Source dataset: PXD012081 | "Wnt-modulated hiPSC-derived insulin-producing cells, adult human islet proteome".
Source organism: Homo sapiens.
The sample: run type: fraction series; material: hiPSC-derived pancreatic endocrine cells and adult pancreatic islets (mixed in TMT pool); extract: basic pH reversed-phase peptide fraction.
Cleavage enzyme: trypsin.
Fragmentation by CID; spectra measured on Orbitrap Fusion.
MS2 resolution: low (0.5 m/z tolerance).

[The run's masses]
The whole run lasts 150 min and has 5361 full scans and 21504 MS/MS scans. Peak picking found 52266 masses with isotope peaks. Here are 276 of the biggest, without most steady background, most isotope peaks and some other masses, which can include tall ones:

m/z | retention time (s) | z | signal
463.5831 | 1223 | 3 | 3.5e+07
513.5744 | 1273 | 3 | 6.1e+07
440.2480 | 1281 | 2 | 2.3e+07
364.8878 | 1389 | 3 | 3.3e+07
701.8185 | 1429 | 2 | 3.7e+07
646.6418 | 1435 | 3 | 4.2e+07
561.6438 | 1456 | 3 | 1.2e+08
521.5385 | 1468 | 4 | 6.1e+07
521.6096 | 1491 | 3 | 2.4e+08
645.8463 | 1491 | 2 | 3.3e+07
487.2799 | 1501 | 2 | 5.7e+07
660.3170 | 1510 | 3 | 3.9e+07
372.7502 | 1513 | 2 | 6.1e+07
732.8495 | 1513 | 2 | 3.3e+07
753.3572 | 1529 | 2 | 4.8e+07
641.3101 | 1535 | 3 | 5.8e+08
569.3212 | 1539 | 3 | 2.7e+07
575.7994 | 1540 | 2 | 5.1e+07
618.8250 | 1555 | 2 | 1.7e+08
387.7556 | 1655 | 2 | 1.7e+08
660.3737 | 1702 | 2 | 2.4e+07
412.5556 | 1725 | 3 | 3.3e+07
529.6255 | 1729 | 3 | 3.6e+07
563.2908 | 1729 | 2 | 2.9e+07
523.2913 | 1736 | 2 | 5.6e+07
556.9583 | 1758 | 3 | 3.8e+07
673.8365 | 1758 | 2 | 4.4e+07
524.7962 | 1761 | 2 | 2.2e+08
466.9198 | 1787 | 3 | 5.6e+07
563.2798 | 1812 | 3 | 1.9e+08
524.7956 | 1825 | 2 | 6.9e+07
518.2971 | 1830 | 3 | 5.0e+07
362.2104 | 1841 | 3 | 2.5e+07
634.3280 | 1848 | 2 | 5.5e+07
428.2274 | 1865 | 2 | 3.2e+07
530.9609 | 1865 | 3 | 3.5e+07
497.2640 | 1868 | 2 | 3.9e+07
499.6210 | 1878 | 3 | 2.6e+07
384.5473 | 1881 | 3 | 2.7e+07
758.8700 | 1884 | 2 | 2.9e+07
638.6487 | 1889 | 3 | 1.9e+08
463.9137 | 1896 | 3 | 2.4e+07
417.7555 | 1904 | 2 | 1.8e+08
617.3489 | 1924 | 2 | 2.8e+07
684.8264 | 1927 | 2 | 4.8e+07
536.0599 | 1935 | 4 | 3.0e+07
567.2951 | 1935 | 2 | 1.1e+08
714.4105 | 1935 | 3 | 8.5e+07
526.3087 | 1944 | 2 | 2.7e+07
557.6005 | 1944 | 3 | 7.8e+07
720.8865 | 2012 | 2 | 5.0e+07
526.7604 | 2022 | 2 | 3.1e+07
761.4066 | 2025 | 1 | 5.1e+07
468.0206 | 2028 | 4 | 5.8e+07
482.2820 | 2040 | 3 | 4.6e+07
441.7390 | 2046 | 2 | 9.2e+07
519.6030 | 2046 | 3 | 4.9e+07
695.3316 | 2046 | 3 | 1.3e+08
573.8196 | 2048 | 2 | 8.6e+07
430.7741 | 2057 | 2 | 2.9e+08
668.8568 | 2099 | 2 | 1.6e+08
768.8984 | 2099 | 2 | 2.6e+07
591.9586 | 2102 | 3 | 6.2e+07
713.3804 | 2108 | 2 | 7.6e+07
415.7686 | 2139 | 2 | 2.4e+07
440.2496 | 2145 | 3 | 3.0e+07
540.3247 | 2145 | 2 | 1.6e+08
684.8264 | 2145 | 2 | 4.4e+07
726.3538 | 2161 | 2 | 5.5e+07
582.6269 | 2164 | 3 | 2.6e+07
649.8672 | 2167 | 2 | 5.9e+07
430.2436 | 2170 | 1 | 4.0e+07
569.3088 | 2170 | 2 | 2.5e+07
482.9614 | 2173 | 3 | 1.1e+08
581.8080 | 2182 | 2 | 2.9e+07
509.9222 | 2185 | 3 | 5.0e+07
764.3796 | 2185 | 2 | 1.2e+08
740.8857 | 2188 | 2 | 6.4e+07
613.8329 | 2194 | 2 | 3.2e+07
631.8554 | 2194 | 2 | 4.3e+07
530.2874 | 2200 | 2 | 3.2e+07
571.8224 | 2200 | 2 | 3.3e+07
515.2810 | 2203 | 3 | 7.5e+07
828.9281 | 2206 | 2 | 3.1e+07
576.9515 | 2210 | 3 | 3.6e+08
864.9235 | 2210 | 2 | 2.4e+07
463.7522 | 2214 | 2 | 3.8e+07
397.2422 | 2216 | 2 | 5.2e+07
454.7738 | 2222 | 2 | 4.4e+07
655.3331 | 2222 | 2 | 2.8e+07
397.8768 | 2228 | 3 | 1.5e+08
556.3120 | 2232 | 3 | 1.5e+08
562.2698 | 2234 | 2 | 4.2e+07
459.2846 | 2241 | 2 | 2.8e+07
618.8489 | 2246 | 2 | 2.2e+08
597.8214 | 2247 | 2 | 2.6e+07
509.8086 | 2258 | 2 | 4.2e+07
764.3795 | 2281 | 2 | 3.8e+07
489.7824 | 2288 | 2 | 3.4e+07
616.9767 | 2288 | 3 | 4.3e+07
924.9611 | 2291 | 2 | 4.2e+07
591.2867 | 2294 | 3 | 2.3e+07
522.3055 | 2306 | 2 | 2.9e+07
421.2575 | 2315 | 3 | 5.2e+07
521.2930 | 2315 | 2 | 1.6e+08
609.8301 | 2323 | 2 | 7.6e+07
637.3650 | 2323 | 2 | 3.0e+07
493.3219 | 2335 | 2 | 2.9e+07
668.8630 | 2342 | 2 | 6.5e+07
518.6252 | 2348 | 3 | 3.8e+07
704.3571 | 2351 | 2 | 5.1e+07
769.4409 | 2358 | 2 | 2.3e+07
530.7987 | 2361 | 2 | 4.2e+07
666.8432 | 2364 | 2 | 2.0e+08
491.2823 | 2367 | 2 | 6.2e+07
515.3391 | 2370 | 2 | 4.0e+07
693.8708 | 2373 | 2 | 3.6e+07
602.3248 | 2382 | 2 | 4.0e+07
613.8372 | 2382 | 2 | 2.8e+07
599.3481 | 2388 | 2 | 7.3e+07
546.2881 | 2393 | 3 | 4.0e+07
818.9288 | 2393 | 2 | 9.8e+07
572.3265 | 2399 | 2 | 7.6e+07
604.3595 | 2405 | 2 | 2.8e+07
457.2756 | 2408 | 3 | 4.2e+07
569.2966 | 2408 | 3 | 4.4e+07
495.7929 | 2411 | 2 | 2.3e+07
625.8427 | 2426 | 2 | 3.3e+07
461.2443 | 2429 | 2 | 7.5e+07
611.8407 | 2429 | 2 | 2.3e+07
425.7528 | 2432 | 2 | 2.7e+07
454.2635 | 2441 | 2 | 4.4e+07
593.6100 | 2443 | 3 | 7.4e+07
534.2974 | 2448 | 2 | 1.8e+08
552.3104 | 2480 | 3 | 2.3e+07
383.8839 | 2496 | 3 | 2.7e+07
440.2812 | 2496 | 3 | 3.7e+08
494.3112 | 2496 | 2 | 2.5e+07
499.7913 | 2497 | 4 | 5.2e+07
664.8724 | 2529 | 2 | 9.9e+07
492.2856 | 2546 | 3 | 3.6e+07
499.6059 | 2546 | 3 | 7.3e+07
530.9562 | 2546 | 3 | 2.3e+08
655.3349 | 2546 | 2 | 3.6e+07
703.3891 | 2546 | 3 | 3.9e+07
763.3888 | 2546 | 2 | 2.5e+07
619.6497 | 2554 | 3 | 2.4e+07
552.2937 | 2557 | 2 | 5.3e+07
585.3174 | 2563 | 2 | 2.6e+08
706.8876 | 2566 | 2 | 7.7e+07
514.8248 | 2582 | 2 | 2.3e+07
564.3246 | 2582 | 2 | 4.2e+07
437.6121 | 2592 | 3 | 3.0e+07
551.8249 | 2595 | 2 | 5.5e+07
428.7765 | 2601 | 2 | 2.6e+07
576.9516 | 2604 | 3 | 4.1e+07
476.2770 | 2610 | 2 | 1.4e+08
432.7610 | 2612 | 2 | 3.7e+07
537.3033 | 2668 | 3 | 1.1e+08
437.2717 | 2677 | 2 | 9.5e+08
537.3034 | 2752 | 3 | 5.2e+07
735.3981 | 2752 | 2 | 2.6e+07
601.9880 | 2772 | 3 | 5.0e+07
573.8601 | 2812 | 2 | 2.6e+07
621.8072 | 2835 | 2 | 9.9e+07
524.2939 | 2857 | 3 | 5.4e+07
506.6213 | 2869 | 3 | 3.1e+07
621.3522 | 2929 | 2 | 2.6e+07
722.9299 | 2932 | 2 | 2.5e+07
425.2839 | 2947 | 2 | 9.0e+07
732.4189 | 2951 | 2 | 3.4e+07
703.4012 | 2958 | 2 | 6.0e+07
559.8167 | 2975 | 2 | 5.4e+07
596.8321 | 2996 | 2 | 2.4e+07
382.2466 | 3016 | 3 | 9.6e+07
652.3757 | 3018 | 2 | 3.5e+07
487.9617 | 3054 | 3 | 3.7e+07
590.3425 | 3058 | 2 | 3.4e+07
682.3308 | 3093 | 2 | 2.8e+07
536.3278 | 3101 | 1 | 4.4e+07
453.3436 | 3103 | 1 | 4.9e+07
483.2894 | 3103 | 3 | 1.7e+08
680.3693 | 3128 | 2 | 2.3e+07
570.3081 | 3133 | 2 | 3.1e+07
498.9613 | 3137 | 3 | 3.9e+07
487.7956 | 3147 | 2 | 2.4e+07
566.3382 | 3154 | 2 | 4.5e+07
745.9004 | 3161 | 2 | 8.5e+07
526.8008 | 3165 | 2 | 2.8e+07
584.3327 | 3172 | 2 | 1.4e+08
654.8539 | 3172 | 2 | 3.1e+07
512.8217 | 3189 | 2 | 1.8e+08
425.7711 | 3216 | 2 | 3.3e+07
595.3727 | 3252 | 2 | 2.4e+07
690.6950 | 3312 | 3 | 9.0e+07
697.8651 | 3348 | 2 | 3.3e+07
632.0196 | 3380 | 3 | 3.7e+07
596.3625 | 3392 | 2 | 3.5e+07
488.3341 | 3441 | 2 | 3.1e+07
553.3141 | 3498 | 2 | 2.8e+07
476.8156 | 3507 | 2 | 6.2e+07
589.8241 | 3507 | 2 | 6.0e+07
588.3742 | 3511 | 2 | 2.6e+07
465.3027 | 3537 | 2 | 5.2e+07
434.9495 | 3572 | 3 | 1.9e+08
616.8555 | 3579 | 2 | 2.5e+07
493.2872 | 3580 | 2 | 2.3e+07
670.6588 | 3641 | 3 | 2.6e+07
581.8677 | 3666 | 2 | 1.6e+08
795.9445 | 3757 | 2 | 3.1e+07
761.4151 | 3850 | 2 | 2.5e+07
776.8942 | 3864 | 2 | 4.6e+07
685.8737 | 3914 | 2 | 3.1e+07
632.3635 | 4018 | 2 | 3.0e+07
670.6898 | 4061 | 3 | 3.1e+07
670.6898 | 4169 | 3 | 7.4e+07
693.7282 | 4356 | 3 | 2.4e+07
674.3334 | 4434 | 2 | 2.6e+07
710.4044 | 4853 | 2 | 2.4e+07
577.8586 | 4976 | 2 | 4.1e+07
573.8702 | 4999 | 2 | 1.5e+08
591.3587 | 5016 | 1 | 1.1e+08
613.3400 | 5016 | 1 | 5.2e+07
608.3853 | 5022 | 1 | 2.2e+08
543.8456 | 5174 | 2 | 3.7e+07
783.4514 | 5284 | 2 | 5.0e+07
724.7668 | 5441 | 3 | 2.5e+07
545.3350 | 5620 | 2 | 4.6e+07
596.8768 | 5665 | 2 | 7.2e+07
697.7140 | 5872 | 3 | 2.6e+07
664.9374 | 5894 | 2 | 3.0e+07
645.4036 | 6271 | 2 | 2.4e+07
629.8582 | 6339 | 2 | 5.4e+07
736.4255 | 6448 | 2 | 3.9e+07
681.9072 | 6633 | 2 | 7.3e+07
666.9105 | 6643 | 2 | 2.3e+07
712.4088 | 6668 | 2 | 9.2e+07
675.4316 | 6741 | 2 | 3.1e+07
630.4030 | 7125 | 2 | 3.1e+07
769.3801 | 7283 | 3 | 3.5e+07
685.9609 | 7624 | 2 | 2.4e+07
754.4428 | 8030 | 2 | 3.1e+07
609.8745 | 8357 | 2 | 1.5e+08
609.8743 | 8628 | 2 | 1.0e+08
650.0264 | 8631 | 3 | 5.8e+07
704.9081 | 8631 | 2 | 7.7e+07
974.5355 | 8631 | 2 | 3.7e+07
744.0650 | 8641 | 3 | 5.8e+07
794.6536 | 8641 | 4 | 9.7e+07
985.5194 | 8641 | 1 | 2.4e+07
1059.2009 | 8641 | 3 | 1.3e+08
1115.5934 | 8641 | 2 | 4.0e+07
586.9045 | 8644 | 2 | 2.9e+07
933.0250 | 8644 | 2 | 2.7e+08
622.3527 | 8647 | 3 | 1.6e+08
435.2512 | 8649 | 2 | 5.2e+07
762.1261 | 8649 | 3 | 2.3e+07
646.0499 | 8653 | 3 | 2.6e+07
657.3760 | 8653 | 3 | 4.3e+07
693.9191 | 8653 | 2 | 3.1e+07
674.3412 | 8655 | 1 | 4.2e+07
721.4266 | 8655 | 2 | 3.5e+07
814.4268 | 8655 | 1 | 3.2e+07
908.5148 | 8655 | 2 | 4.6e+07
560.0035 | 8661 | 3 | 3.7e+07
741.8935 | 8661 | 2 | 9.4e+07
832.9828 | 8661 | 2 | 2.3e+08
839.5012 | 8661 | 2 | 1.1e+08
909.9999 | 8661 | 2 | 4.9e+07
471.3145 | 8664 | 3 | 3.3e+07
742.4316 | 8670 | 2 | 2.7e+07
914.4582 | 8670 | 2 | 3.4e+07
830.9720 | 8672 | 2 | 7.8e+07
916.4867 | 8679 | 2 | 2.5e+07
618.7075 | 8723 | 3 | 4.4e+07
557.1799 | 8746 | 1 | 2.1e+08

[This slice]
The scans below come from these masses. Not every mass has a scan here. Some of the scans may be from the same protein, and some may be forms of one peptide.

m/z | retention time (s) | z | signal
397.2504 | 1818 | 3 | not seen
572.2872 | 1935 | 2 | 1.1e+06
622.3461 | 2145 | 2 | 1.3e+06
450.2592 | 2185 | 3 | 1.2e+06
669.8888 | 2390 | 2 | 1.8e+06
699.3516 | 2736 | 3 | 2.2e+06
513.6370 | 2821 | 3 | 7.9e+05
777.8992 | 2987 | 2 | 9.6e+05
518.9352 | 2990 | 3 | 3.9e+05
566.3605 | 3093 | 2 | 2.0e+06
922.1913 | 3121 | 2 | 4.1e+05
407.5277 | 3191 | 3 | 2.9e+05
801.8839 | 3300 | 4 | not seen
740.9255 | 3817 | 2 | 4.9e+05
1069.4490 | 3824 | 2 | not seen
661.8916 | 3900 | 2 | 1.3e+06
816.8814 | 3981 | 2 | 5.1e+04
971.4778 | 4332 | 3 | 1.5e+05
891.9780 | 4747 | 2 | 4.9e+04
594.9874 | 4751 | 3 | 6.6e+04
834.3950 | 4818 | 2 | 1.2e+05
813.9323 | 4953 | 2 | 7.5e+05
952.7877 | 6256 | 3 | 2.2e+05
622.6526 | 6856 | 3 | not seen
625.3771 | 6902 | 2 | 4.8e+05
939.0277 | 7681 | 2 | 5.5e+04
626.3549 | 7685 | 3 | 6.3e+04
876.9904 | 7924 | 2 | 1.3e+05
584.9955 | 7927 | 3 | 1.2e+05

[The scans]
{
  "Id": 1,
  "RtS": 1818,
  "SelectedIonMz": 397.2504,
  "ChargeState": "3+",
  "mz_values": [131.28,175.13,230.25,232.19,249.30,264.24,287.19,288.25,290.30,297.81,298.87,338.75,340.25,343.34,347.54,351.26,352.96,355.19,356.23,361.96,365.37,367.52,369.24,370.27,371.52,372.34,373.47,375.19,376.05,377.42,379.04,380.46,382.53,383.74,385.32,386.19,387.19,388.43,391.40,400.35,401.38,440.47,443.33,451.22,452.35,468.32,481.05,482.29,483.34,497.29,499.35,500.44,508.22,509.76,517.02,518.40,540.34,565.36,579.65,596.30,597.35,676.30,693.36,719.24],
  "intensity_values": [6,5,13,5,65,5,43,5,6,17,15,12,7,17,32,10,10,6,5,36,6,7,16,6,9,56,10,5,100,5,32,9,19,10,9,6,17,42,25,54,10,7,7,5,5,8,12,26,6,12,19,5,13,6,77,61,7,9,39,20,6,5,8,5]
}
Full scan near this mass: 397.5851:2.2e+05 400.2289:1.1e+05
Top candidate: [+229.1629]-LPRPPAPGR
How sure: 95%
From: Uncharacterized protein KIAA1614 (KIAA1614, Q5VZ46)
Labelled peaks:
175.13	y1+
232.19	y2+
400.35	y4+
497.29	y5+
249.30	y5++
297.81	y6++
376.05	y7++
343.34	b1+
440.47	b2+
596.30	b3+
693.36	b4+
347.54	b4++
508.22	b8++
499.35	b8-H2O++
391.40	precursor-H2O+++
401.38	y4+ isotope
597.35	b3+ isotope

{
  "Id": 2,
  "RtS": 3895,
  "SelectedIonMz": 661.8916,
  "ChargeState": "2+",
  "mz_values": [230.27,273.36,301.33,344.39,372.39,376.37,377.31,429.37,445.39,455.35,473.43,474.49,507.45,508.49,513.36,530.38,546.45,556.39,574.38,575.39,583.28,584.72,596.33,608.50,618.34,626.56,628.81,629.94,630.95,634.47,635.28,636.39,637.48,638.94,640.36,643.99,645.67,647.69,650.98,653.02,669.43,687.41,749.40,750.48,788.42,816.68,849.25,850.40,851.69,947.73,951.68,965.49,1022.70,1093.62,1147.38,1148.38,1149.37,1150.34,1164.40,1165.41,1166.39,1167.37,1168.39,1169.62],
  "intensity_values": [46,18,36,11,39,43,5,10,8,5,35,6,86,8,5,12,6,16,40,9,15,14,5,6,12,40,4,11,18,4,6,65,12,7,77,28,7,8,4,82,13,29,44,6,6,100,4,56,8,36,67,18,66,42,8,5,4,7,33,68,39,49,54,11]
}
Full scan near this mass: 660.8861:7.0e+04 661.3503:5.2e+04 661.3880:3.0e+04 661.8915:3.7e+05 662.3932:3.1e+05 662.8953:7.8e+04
Top candidate: [+229.1629]-AATTIEMK[+229.1629]
How sure: 99%
From: Peptidylprolyl isomerase domain and WD repeat-containing protein 1 (PPWD1, Q96BP3)
Labelled peaks:
376.37	y1+
507.45	y2+
636.39	y3+
749.40	y4+
850.40	y5+
951.68	y6+
1022.70	y7+
301.33	b1+
372.39	b2+
473.43	b3+
574.38	b4+
687.41	b5+
816.68	b6+
947.73	b7+
618.34	y3-H2O+
455.35	b3-H2O+
556.39	b4-H2O+
669.43	b5-H2O+
273.36	a1+
344.39	a2+
445.39	a3+
546.45	a4+
653.02	precursor-H2O++
377.31	y1+ isotope
474.49	b3+ isotope
508.49	y2+ isotope
575.39	b4+ isotope
637.48	y3+ isotope
750.48	y4+ isotope

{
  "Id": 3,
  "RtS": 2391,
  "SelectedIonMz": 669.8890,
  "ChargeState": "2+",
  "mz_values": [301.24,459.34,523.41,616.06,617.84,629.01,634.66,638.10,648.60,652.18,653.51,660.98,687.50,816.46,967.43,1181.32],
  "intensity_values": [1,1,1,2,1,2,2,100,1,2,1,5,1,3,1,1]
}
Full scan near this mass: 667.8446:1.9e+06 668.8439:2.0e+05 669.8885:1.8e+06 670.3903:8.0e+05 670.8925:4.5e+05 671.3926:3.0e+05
Against scan 2, the neutral mass is about 15.99 Da heavier. The peaks in common include scan 2's b1+, b5+ and b6+. Shifted by that mass: scan 2's y2+ to 523.41, y3+ to 652.18.
Top candidate: [+229.1629]-AATTIEM[+15.9949]K[+229.1629]
How sure: 90%
From: Peptidylprolyl isomerase domain and WD repeat-containing protein 1 (PPWD1, Q96BP3)
Labelled peaks:
523.41	y2+
652.18	y3+
301.24	b1+
687.50	b5+
816.46	b6+
660.98	precursor-H2O++

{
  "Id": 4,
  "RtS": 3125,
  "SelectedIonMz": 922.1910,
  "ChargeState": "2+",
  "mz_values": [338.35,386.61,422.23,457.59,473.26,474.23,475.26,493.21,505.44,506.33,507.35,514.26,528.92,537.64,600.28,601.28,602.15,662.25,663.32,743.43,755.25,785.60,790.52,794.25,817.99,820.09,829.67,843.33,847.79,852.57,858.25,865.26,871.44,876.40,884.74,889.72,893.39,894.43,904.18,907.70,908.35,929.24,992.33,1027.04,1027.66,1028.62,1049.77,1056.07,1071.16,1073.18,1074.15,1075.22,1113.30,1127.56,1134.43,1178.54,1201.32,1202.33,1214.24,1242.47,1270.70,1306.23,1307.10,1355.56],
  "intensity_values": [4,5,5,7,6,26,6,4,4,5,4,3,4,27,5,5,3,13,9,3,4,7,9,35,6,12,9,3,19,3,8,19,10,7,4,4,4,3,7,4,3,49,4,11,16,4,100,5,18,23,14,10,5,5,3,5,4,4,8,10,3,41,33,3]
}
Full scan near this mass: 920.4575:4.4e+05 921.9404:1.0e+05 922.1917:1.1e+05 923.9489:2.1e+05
Top candidate: unidentified

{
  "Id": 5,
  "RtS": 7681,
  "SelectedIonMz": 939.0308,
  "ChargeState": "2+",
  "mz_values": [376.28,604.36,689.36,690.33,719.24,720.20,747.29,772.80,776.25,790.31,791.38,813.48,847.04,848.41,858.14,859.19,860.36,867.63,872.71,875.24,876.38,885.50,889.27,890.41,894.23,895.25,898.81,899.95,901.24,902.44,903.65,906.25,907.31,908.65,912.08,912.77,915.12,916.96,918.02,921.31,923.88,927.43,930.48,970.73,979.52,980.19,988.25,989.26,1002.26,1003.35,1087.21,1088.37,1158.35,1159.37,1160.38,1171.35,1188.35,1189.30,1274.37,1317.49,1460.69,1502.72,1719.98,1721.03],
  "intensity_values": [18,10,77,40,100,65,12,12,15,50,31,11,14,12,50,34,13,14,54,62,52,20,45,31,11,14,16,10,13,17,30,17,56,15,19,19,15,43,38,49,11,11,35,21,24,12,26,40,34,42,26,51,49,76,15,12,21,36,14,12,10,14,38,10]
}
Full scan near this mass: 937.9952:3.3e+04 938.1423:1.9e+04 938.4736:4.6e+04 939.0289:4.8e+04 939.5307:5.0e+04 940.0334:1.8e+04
Top candidate: [+229.1629]-STWDGVIVTPSEK[+229.1629]
How sure: 90%
From: Interleukin enhancer-binding factor 2 (ILF2, Q12905)
Labelled peaks:
376.28	y1+
689.36	y4+
790.31	y5+
889.27	y6+
1002.26	y7+
1158.35	y9+
604.36	b3+
719.24	b4+
776.25	b5+
875.24	b6+
988.25	b7+
1087.21	b8+
1188.35	b9+
690.33	y4+ isotope
791.38	y5+ isotope
890.41	y6+ isotope

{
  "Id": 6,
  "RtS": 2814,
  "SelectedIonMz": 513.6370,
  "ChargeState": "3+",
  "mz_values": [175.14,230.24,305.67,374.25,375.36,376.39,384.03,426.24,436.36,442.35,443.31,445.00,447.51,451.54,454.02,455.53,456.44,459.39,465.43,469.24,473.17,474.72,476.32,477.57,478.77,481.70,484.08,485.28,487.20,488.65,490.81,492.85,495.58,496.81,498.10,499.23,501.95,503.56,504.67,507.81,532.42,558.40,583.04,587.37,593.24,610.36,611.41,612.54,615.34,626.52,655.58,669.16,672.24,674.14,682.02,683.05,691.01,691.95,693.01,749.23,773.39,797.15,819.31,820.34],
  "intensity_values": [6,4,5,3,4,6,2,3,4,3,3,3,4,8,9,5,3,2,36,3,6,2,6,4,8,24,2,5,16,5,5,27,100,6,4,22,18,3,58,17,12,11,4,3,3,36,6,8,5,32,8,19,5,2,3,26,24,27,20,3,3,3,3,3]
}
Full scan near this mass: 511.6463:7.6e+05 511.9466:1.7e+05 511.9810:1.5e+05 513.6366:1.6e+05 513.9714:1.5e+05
Top candidate: [+229.1629]-GSLAGGTRPPQLR
How sure: 99%
From: G-protein coupled receptor 39 (GPR39, O43194)
Labelled peaks:
175.14	y1+
610.36	y5+
374.25	b2+
487.20	b3+
558.40	b4+
615.34	b5+
672.24	b6+
773.39	b7+
465.43	b8++
626.52	b11++
683.05	b12++
504.67	b9-H2O++
459.39	a3+
507.81	precursor-H2O+++
611.41	y5+ isotope

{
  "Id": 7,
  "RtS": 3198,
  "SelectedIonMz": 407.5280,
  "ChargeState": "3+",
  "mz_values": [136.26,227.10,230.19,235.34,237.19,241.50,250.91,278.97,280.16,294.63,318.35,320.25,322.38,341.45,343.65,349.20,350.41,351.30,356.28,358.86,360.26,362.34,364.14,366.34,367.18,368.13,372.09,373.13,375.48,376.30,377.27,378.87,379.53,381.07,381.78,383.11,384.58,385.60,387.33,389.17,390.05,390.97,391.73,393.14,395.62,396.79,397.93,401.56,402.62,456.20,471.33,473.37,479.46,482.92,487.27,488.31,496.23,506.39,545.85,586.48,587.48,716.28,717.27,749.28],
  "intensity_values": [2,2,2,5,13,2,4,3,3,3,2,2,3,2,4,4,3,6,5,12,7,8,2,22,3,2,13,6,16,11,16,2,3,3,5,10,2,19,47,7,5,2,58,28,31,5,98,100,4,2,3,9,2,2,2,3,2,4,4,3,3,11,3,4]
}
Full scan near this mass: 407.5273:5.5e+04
Top candidate: not identified

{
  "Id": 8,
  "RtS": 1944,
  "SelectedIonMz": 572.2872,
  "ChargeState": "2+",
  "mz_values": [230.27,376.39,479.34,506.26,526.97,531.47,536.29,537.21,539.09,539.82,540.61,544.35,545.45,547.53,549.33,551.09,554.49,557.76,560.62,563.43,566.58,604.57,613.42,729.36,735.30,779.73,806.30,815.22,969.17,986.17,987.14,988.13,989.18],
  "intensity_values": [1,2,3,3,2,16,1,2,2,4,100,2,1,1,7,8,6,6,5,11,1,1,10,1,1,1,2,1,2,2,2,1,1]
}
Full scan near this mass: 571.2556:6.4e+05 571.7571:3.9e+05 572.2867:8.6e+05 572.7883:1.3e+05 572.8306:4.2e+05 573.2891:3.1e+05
Top candidate: [+229.1629]-VSDFGM[+15.9949]SR
How sure: 90%
From: Ephrin type-A receptor 4 (EPHA4, P54764)
Labelled peaks:
613.42	y5+
531.47	b3+
563.43	precursor-H2O++

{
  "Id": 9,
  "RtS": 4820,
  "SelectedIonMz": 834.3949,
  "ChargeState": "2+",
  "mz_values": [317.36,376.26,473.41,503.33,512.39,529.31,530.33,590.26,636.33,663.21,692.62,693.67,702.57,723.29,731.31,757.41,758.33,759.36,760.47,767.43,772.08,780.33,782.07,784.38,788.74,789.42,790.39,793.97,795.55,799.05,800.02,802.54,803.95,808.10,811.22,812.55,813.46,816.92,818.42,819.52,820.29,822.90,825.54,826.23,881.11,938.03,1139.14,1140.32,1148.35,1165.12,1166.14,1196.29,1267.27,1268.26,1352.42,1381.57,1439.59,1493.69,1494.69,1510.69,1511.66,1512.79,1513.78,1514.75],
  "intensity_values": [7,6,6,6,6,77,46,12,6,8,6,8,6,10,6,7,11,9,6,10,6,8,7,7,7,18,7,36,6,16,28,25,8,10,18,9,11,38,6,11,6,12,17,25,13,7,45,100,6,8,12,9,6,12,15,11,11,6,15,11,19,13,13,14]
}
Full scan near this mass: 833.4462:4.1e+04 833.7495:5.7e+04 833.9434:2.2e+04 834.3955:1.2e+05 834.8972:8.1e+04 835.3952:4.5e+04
Top candidate: [+229.1629]-SWC[+57.0215]C[+57.0215]NSDGALLR
How sure: 99%
From: Calcineurin-binding protein cabin-1 (CABIN1, Q9Y6J0)
Labelled peaks:
529.31	y5+
731.31	y7+
1165.12	y10+
663.21	b3+
822.90	b4+
1139.14	b7+
1196.29	b8+
1267.27	b9+
1493.69	b11+
1148.35	y10-NH3+
1352.42	a10+

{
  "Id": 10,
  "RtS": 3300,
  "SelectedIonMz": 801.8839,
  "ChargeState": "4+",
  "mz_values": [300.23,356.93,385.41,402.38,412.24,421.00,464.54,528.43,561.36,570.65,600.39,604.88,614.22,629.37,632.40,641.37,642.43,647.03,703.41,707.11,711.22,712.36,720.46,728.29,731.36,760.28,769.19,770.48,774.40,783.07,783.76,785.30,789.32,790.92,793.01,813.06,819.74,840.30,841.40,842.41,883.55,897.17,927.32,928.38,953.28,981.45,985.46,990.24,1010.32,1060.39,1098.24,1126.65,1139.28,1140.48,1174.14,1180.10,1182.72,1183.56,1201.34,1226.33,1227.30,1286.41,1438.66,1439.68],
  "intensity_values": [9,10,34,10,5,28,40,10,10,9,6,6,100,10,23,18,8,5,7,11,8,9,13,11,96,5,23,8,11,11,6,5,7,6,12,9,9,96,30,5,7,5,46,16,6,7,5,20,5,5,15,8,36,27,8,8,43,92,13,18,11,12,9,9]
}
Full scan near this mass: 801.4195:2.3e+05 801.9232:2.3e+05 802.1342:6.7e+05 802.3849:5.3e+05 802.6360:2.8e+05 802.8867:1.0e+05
Top candidate: [+229.1629]-GP[+15.9949]P[+15.9949]GAAGAP[+15.9949]GPQGFQGPAGEP[+15.9949]GEP[+15.9949]GQTGPAGAR
How sure: 70%
From: Collagen alpha-2(I) chain (COL1A2, P08123), if the peptide is right
Labelled peaks:
629.37	y7+
927.32	y10+
464.54	y10++
1226.33	y13+
614.22	y13++
790.92	y17++
819.74	y18++
883.55	y19++
985.46	y21++
1098.24	y23++
1126.65	y24++
1182.72	y25++
641.37	b5+
712.36	b6+
769.19	b7+
385.41	b7++
840.30	b8+
953.28	b9+
1010.32	b10+
720.46	b14++
813.06	b16++
897.17	b18++
990.24	b20++
1139.28	b23++
1174.14	y25-H2O++
356.93	y4-NH3+ or b6++
642.43	b5+ isotope
841.40	b8+ isotope
928.38	y10+ isotope
1227.30	y13+ isotope

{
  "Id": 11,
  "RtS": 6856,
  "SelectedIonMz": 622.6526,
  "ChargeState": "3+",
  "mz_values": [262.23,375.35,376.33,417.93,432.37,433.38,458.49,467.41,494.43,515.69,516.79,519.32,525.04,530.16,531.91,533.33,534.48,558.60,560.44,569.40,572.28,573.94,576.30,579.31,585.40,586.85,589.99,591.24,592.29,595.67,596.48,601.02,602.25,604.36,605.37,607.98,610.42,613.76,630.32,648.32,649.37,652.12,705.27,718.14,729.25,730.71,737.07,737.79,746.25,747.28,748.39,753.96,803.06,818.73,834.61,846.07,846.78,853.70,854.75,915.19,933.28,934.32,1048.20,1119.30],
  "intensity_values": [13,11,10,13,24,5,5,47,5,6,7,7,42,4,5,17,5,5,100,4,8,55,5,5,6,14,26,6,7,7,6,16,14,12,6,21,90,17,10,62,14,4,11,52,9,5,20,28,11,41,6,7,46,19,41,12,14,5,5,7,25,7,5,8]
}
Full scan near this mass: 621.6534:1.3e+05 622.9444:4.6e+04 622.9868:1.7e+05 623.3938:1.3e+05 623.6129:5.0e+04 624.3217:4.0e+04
Top candidate: [+229.1629]-AAFGEEVDAVDTGISR
How sure: 99%
From: DNA fragmentation factor subunit alpha (DFFA, O00273)
Labelled peaks:
262.23	y2+
375.35	y3+
432.37	y4+
533.33	y5+
648.32	y6+
747.28	y7+
467.41	y9++
516.79	y10++
519.32	b3+
576.30	b4+
705.27	b5+
834.61	b6+
417.93	b6++
525.04	b8++
560.44	b9++
718.14	b12++
746.25	b13++
803.06	b14++
846.78	b15++
630.32	y6-H2O+
601.02	b10-H2O++
933.28	y9+ or b7+
433.38	y4+ isotope
534.48	y5+ isotope
649.37	y6+ isotope
748.39	y7+ isotope

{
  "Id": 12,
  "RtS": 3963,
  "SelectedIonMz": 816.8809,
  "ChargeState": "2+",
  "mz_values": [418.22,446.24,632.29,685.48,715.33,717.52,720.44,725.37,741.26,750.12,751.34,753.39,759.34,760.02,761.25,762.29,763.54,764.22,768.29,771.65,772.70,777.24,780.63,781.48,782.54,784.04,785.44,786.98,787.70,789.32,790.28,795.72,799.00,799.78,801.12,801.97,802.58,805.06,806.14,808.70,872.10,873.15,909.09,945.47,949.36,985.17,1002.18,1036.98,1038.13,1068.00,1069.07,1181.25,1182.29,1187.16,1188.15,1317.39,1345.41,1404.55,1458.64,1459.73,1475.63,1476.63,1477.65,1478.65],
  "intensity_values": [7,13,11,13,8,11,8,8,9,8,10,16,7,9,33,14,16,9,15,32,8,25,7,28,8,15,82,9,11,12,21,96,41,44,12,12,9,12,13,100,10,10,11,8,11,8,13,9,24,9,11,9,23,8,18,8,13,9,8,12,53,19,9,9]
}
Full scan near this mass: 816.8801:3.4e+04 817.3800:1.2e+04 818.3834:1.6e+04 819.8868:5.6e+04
Top candidate: [+229.1629]-SEGEEFC[+57.0215]IYNR
How sure: 75%
From: Synaptogyrin-1 (SYNGR1, O43759), if the peptide is right
Labelled peaks:
725.37	y5+
446.24	b2+
632.29	b4+
761.25	b5+
1458.64	b10+
418.22	a2+
808.70	precursor-NH3++
762.29	b5+ isotope

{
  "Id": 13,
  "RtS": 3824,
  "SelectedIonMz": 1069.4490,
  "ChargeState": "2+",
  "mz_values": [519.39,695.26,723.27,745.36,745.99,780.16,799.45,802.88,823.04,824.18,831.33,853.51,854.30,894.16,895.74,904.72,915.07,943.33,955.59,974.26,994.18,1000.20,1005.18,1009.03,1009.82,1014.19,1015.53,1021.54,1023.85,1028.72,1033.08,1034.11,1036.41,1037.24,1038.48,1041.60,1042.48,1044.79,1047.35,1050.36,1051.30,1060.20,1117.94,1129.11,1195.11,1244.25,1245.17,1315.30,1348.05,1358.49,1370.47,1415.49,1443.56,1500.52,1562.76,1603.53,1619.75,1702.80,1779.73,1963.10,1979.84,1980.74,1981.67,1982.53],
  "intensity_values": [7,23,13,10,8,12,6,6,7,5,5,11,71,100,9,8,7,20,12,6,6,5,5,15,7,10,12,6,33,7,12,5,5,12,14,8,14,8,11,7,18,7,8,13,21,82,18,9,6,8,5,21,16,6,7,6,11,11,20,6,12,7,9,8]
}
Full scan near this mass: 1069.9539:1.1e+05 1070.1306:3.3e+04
Top candidate: [+229.1629]-EC[+57.0215]GFGYGEDAQC[+57.0215]VTC[+57.0215]R
How sure: 99%
From: Tumor necrosis factor receptor superfamily member 19 (TNFRSF19, Q9NS68)
Labelled peaks:
695.26	y5+
823.04	y6+
894.16	y7+
1195.11	y10+
1358.49	y11+
1415.49	y12+
1562.76	y13+
1619.75	y14+
1779.73	y15+
519.39	b2+
723.27	b4+
780.16	b5+
943.33	b6+
1000.20	b7+
1244.25	b9+
1315.30	b10+
1443.56	b11+
1603.53	b12+
1702.80	b13+
1245.17	b9+ isotope

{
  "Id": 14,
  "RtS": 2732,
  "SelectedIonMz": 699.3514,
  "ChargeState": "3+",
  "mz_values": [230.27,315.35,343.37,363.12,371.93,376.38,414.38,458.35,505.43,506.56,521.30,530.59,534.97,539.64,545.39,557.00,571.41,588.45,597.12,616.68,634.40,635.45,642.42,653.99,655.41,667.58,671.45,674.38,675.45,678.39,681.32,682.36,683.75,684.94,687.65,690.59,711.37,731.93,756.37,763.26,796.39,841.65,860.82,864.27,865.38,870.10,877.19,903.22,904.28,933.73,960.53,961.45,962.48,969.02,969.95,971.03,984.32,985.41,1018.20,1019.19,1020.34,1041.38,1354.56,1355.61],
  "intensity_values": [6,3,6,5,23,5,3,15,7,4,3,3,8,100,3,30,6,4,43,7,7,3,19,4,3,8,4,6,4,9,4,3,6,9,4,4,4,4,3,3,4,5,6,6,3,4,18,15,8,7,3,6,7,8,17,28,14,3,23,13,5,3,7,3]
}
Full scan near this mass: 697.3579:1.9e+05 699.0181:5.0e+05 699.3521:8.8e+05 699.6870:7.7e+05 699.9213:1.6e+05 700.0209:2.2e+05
Top candidate: [+229.1629]-IAMENDDGRTEEEK[+229.1629] at M+1
How sure: 90%
From: Ataxin-2-like protein (ATXN2L, Q8WWM7)
Labelled peaks:
376.38	y1+
505.43	y2+
634.40	y3+
763.26	y4+
864.27	y5+
539.64	y7++
597.12	y8++
711.37	y10++
877.19	y13++
343.37	b1+
414.38	b2+
545.39	b3+
674.38	b4+
903.22	b6+
1018.20	b7+
635.45	y3+ isotope
865.38	y5+ isotope
904.28	b6+ isotope
1019.19	b7+ isotope

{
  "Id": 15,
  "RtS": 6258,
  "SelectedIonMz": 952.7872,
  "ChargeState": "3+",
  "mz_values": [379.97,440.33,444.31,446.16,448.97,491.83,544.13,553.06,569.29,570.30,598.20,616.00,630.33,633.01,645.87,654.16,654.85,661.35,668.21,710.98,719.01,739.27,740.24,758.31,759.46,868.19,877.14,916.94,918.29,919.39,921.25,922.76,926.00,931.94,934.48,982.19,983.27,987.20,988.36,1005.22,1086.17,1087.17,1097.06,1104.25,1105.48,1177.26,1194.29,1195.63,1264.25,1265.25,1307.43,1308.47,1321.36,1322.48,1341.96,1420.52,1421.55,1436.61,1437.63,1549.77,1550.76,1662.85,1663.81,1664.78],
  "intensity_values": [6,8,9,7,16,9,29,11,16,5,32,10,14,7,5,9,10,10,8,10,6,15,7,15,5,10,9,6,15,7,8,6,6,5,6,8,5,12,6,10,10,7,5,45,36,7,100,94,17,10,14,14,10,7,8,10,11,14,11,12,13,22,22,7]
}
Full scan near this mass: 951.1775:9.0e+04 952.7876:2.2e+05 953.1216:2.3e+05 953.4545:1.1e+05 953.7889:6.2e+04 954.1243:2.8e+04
Top candidate: [+229.1629]-TIGEQC[+57.0215]SVC[+57.0215]GVELPDNEAVEQHR
How sure: 99%
From: Zinc finger and BTB domain-containing protein 16 (ZBTB16, Q05516)
Labelled peaks:
440.33	y3+
569.29	y4+
668.21	y5+
739.27	y6+
868.19	y7+
982.19	y8+
491.83	y8++
1194.29	y10+
598.20	y10++
1307.43	y11+
654.16	y11++
1436.61	y12+
719.01	y12++
877.14	y15++
444.31	b2+
630.33	b4+
758.31	b5+
918.29	b6+
1005.22	b7+
1104.25	b8+
1321.36	b10+
661.35	b10++
1420.52	b11+
710.98	b11++
1549.77	b12+
1662.85	b13+
1086.17	b18-H2O++
570.30	y4+ isotope
759.46	b5+ isotope
919.39	b6+ isotope
983.27	y8+ isotope
1308.47	y11+ isotope
1322.48	b10+ isotope
1437.63	y12+ isotope
1550.76	b12+ isotope
1663.81	b13+ isotope

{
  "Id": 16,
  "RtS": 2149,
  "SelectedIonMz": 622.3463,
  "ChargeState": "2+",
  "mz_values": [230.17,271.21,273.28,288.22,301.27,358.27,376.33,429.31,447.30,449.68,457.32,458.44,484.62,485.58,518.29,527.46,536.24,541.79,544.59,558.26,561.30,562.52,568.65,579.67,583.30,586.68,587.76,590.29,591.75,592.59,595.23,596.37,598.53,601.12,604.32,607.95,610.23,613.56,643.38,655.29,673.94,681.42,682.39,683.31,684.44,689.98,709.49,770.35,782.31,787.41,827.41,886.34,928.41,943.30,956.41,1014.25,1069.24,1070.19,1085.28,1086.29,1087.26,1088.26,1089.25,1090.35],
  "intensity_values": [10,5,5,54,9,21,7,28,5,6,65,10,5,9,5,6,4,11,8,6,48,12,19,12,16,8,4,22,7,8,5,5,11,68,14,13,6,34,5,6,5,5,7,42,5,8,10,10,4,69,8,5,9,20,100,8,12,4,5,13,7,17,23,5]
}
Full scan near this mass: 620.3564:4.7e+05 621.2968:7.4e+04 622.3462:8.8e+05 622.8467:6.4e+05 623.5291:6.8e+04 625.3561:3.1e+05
Top candidate: [+229.1629]-AGVPESGEIR
How sure: 99%
From: DNA fragmentation factor subunit alpha (DFFA, O00273)
Labelled peaks:
288.22	y2+
561.30	y5+
787.41	y7+
886.34	y8+
301.27	b1+
358.27	b2+
457.32	b3+
683.31	b5+
770.35	b6+
827.41	b7+
956.41	b8+
271.21	y2-NH3+
536.24	b4-H2O+
273.28	a1+
429.31	a3+
613.56	precursor-H2O++
458.44	b3+ isotope
684.44	b5+ isotope

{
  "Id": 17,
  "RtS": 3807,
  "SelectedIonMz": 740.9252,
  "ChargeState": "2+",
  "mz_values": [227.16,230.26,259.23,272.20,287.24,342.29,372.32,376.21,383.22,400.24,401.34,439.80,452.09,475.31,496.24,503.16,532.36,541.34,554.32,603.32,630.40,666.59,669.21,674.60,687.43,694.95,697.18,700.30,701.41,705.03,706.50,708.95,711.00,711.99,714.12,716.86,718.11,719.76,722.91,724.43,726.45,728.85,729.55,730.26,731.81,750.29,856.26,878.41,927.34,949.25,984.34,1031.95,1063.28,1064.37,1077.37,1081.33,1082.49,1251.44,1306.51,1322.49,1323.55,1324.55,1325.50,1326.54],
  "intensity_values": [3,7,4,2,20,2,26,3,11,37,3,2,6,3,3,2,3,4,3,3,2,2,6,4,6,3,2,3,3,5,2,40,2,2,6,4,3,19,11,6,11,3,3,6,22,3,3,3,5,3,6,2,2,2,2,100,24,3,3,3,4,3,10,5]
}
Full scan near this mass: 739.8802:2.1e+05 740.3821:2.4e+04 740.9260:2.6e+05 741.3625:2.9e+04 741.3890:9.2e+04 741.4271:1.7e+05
Top candidate: [+229.1629]-GIPGPVGAAGATGAR
How sure: 99%
From: Collagen alpha-2(I) chain (COL1A2, P08123)
Labelled peaks:
475.31	y5+
603.32	y7+
927.34	y11+
984.34	y12+
1081.33	y13+
541.34	y13++
287.24	b1+
400.24	b2+
554.32	b4+
750.29	b6+
878.41	b8+
1077.37	b11+
1306.51	b14+
1064.37	y13-NH3+
383.22	b2-NH3+
259.23	a1+
372.32	a2+
731.81	precursor-H2O++
401.34	b2+ isotope
1082.49	y13+ isotope

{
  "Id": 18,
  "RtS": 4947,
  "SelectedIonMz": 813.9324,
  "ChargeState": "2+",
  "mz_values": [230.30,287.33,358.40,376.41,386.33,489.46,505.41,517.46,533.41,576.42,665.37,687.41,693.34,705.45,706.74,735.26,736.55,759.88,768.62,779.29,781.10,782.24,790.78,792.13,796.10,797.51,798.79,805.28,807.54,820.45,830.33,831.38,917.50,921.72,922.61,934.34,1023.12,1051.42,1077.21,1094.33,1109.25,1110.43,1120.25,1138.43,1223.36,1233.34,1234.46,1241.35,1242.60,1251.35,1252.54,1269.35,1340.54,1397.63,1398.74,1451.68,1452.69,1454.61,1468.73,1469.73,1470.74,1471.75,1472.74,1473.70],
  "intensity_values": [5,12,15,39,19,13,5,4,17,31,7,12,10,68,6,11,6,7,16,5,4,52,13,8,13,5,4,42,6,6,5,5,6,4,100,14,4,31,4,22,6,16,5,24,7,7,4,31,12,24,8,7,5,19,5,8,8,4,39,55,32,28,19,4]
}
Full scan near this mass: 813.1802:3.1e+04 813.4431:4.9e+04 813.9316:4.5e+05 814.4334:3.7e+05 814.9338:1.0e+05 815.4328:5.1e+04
Top candidate: [+229.1629]-GVFC[+57.0215]NDESIK[+229.1629]
How sure: 99%
From: Phospholipid phosphatase 1 (PLPP1, O14494)
Labelled peaks:
376.41	y1+
489.46	y2+
576.42	y3+
705.45	y4+
820.45	y5+
934.34	y6+
1094.33	y7+
1241.35	y8+
1340.54	y9+
287.33	b1+
386.33	b2+
533.41	b3+
693.34	b4+
807.54	b5+
922.61	b6+
1051.42	b7+
1138.43	b8+
687.41	y4-H2O+
917.50	y6-NH3+
505.41	a3+
665.37	a4+
1110.43	a8+
358.40	a2+ or y1-H2O+
805.28	precursor-H2O++

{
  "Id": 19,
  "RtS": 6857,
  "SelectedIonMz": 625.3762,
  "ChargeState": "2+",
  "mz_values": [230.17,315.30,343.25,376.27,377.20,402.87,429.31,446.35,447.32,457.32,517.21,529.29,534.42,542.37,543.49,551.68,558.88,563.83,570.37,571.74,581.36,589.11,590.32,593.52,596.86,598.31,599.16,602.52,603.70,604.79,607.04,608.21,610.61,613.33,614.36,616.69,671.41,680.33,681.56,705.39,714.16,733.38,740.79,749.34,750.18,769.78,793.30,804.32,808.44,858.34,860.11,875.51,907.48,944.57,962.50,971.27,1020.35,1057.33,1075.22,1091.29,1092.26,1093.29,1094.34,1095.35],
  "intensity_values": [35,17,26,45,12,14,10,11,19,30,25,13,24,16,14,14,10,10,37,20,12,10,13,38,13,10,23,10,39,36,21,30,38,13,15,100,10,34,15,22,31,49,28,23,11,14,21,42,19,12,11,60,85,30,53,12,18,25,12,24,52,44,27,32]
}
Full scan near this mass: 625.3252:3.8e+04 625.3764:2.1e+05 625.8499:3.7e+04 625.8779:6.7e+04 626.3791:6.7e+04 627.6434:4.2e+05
Top candidate: [+229.1629]-LNLYAASLR
How sure: 99%
From: Golgi-specific brefeldin A-resistance guanine nucleotide exchange factor 1 (GBF1, Q92538)
Labelled peaks:
446.35	y4+
517.21	y5+
680.33	y6+
793.30	y7+
907.48	y8+
343.25	b1+
457.32	b2+
570.37	b3+
733.38	b4+
804.32	b5+
875.51	b6+
962.50	b7+
315.30	a1+
429.31	a2+
542.37	a3+
705.39	a4+
616.69	precursor-H2O++

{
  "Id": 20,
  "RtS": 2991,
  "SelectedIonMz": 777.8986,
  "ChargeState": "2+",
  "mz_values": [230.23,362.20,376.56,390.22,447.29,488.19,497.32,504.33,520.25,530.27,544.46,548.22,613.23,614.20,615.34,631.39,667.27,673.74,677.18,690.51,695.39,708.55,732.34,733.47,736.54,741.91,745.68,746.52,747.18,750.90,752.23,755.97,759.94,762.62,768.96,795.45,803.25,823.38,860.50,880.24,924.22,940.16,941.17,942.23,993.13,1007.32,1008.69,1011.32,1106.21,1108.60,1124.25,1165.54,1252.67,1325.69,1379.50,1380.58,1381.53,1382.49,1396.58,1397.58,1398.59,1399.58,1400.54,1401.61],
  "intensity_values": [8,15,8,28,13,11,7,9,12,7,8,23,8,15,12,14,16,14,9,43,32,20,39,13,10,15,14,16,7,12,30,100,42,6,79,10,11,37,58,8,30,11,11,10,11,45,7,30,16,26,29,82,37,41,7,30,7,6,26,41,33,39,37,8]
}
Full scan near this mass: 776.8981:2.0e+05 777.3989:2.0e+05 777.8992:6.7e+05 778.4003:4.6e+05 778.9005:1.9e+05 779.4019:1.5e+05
Top candidate: [+229.1629]-C[+57.0215]GTFGATSLQQR
How sure: 99%
From: Dynein axonemal assembly factor 10 (DNAAF10, Q96MX6)
Labelled peaks:
544.46	y4+
631.39	y5+
732.34	y6+
803.25	y7+
860.50	y8+
1007.32	y9+
504.33	y9++
1108.60	y10+
1165.54	y11+
390.22	b1+
447.29	b2+
548.22	b3+
695.39	b4+
752.23	b5+
823.38	b6+
924.22	b7+
1011.32	b8+
1252.67	b10+
1380.58	b11+
613.23	y5-H2O+
614.20	y5-NH3+
530.27	b3-H2O+
677.18	b4-H2O+
362.20	a1+
520.25	a3+
667.27	a4+
768.96	precursor-H2O++
733.47	y6+ isotope
1381.53	b11+ isotope

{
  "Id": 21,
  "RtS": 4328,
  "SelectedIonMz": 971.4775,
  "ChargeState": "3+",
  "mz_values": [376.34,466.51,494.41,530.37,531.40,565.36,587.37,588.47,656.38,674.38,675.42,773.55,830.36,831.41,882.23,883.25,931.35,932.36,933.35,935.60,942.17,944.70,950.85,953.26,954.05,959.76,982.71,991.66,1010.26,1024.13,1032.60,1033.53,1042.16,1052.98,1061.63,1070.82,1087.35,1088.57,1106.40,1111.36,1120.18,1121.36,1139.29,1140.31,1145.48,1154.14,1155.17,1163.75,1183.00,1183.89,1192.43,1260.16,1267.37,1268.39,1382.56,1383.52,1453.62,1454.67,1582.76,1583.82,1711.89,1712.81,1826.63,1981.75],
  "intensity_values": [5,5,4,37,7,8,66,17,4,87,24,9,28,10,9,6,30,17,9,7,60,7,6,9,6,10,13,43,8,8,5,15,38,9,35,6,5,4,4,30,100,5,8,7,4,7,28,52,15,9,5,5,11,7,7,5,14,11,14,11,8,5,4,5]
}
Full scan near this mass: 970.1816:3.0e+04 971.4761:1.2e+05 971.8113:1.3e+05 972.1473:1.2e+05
Top candidate: [+229.1629]-TYASTEQEQDAEENGVTGVSGPGK[+229.1629]
How sure: 99%
From: Multidrug resistance-associated protein 1 (ABCC1, P33527)
Labelled peaks:
376.34	y1+
530.37	y3+
587.37	y4+
674.38	y5+
773.55	y6+
830.36	y7+
931.35	y8+
494.41	b2+
565.36	b3+
882.23	b6+
1267.37	b9+
1382.56	b10+
1453.62	b11+
1582.76	b12+
1711.89	b13+
942.17	b15++
1981.75	b16+
991.66	b16++
1042.16	b17++
1120.18	b19++
1163.75	b20++
656.38	y5-H2O+
1061.63	b18-H2O++
1183.00	b21-H2O++
1260.16	b23-H2O++
531.40	y3+ isotope
588.47	y4+ isotope
675.42	y5+ isotope
831.41	y7+ isotope
883.25	b6+ isotope
932.36	y8+ isotope
1268.39	b9+ isotope
1383.52	b10+ isotope
1454.67	b11+ isotope
1583.82	b12+ isotope
1712.81	b13+ isotope

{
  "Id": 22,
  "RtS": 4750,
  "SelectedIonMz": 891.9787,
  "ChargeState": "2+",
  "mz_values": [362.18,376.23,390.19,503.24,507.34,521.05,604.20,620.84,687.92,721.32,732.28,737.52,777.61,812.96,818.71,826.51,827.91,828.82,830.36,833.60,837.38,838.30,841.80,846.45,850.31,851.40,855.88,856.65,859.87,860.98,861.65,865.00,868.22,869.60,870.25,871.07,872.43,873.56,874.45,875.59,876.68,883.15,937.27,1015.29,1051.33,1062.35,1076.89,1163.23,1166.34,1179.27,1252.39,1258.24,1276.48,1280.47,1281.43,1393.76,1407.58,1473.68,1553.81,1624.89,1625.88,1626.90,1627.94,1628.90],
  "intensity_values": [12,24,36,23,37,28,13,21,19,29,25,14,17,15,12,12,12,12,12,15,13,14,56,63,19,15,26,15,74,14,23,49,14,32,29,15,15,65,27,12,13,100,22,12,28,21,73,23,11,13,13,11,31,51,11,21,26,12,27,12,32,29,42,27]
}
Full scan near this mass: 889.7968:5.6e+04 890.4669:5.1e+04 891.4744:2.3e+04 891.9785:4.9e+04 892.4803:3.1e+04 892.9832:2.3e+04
Top candidate: [+229.1629]-C[+57.0215]ITQNSETIMK[+229.1629]
How sure: 99%
From: Sodium-dependent neutral amino acid transporter B(0)AT2 (SLC6A15, Q9H2J7)
Labelled peaks:
376.23	y1+
507.34	y2+
721.32	y4+
850.31	y5+
937.27	y6+
1051.33	y7+
1280.47	y9+
1393.76	y10+
390.19	b1+
503.24	b2+
604.20	b3+
732.28	b4+
846.45	b5+
1062.35	b7+
1276.48	b9+
1407.58	b10+
362.18	a1+
883.15	precursor-H2O++
1281.43	y9+ isotope

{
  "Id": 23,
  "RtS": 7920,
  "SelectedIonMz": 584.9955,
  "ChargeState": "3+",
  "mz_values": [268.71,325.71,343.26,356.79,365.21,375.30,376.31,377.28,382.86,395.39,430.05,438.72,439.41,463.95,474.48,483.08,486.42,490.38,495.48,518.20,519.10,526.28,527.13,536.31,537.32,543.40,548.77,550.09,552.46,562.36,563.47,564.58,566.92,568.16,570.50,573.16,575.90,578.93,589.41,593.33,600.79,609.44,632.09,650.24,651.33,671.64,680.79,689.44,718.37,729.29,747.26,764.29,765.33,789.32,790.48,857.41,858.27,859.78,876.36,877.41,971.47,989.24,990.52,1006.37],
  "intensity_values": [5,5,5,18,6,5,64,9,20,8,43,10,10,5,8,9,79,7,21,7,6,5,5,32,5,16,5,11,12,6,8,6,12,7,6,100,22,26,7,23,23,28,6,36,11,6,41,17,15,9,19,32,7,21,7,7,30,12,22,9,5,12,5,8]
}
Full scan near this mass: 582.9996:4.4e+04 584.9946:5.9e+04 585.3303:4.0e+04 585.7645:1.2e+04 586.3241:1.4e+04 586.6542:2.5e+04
Top candidate: [+229.1629]-IFVEASLNGGC[+57.0215]K[+229.1629]
How sure: 99%
From: Golgi-specific brefeldin A-resistance guanine nucleotide exchange factor 1 (GBF1, Q92538)
Labelled peaks:
376.31	y1+
536.31	y2+
268.71	y2++
593.33	y3+
650.24	y4+
325.71	y4++
764.29	y5+
382.86	y5++
439.41	y6++
483.08	y7++
343.26	b1+
490.38	b2+
589.41	b3+
718.37	b4+
789.32	b5+
876.36	b6+
438.72	b6++
495.48	b7++
552.46	b8++
609.44	b10++
689.44	b11++
747.26	y5-NH3+
971.47	b7-H2O+
486.42	b7-H2O++
543.40	b8-H2O++
578.93	precursor-H2O+++
377.28	y1+ isotope
537.32	y2+ isotope
651.33	y4+ isotope
765.33	y5+ isotope
790.48	b5+ isotope

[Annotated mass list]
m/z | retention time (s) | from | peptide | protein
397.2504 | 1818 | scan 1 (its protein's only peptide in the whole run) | [+229.1629]-LPRPPAPGR | KIAA1614 (rests on one peptide)
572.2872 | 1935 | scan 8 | [+229.1629]-VSDFGM[+15.9949]SR | EPHA4
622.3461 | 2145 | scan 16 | [+229.1629]-AGVPESGEIR | DFFA
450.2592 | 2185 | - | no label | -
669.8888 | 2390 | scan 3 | [+229.1629]-AATTIEM[+15.9949]K[+229.1629] | PPWD1
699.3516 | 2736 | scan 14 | [+229.1629]-IAMENDDGRTEEEK[+229.1629] at M+1 | ATXN2L
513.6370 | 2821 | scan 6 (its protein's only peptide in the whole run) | [+229.1629]-GSLAGGTRPPQLR | GPR39 (rests on one peptide)
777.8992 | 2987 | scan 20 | [+229.1629]-C[+57.0215]GTFGATSLQQR | DNAAF10
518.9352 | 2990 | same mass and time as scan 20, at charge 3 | [+229.1629]-C[+57.0215]GTFGATSLQQR | DNAAF10
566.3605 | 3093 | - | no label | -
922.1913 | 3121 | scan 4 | no label | -
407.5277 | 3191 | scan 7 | no label | -
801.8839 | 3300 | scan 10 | [+229.1629]-GP[+15.9949]P[+15.9949]GAAGAP[+15.9949]GPQGFQGPAGEP[+15.9949]GEP[+15.9949]GQTGPAGAR (uncertain) | COL1A2, if the peptide is right
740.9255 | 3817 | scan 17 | [+229.1629]-GIPGPVGAAGATGAR | COL1A2
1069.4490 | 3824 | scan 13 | [+229.1629]-EC[+57.0215]GFGYGEDAQC[+57.0215]VTC[+57.0215]R | TNFRSF19
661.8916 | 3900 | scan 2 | [+229.1629]-AATTIEMK[+229.1629] | PPWD1
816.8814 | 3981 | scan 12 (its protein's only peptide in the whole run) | [+229.1629]-SEGEEFC[+57.0215]IYNR (uncertain) | SYNGR1, if the peptide is right (rests on one peptide)
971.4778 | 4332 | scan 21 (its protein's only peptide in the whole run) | [+229.1629]-TYASTEQEQDAEENGVTGVSGPGK[+229.1629] | ABCC1 (rests on one peptide)
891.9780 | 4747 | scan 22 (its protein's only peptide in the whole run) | [+229.1629]-C[+57.0215]ITQNSETIMK[+229.1629] | SLC6A15 (rests on one peptide)
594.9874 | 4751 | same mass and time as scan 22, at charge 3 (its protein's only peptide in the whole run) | [+229.1629]-C[+57.0215]ITQNSETIMK[+229.1629] | SLC6A15 (rests on one peptide)
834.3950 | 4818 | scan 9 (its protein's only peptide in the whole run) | [+229.1629]-SWC[+57.0215]C[+57.0215]NSDGALLR | CABIN1 (rests on one peptide)
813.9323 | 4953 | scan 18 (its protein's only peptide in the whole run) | [+229.1629]-GVFC[+57.0215]NDESIK[+229.1629] | PLPP1 (rests on one peptide)
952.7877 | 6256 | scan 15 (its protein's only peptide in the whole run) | [+229.1629]-TIGEQC[+57.0215]SVC[+57.0215]GVELPDNEAVEQHR | ZBTB16 (rests on one peptide)
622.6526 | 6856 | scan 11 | [+229.1629]-AAFGEEVDAVDTGISR | DFFA
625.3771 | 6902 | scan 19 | [+229.1629]-LNLYAASLR | GBF1
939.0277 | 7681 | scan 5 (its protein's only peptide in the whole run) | [+229.1629]-STWDGVIVTPSEK[+229.1629] | ILF2 (rests on one peptide)
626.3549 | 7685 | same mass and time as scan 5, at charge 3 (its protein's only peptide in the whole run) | [+229.1629]-STWDGVIVTPSEK[+229.1629] | ILF2 (rests on one peptide)
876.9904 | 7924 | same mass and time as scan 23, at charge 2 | [+229.1629]-IFVEASLNGGC[+57.0215]K[+229.1629] | GBF1
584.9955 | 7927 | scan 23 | [+229.1629]-IFVEASLNGGC[+57.0215]K[+229.1629] | GBF1

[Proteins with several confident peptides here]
- Scans 11 and 16: 2 peptides of DNA fragmentation factor subunit alpha (DFFA, O00273). These scans cover residues 7-16 and 214-229 of its 331 residues.
- Scans 19 and 23: 2 peptides of Golgi-specific brefeldin A-resistance guanine nucleotide exchange factor 1 (GBF1, Q92538). These scans cover residues 471-479 and 1421-1432 of its 1860 residues.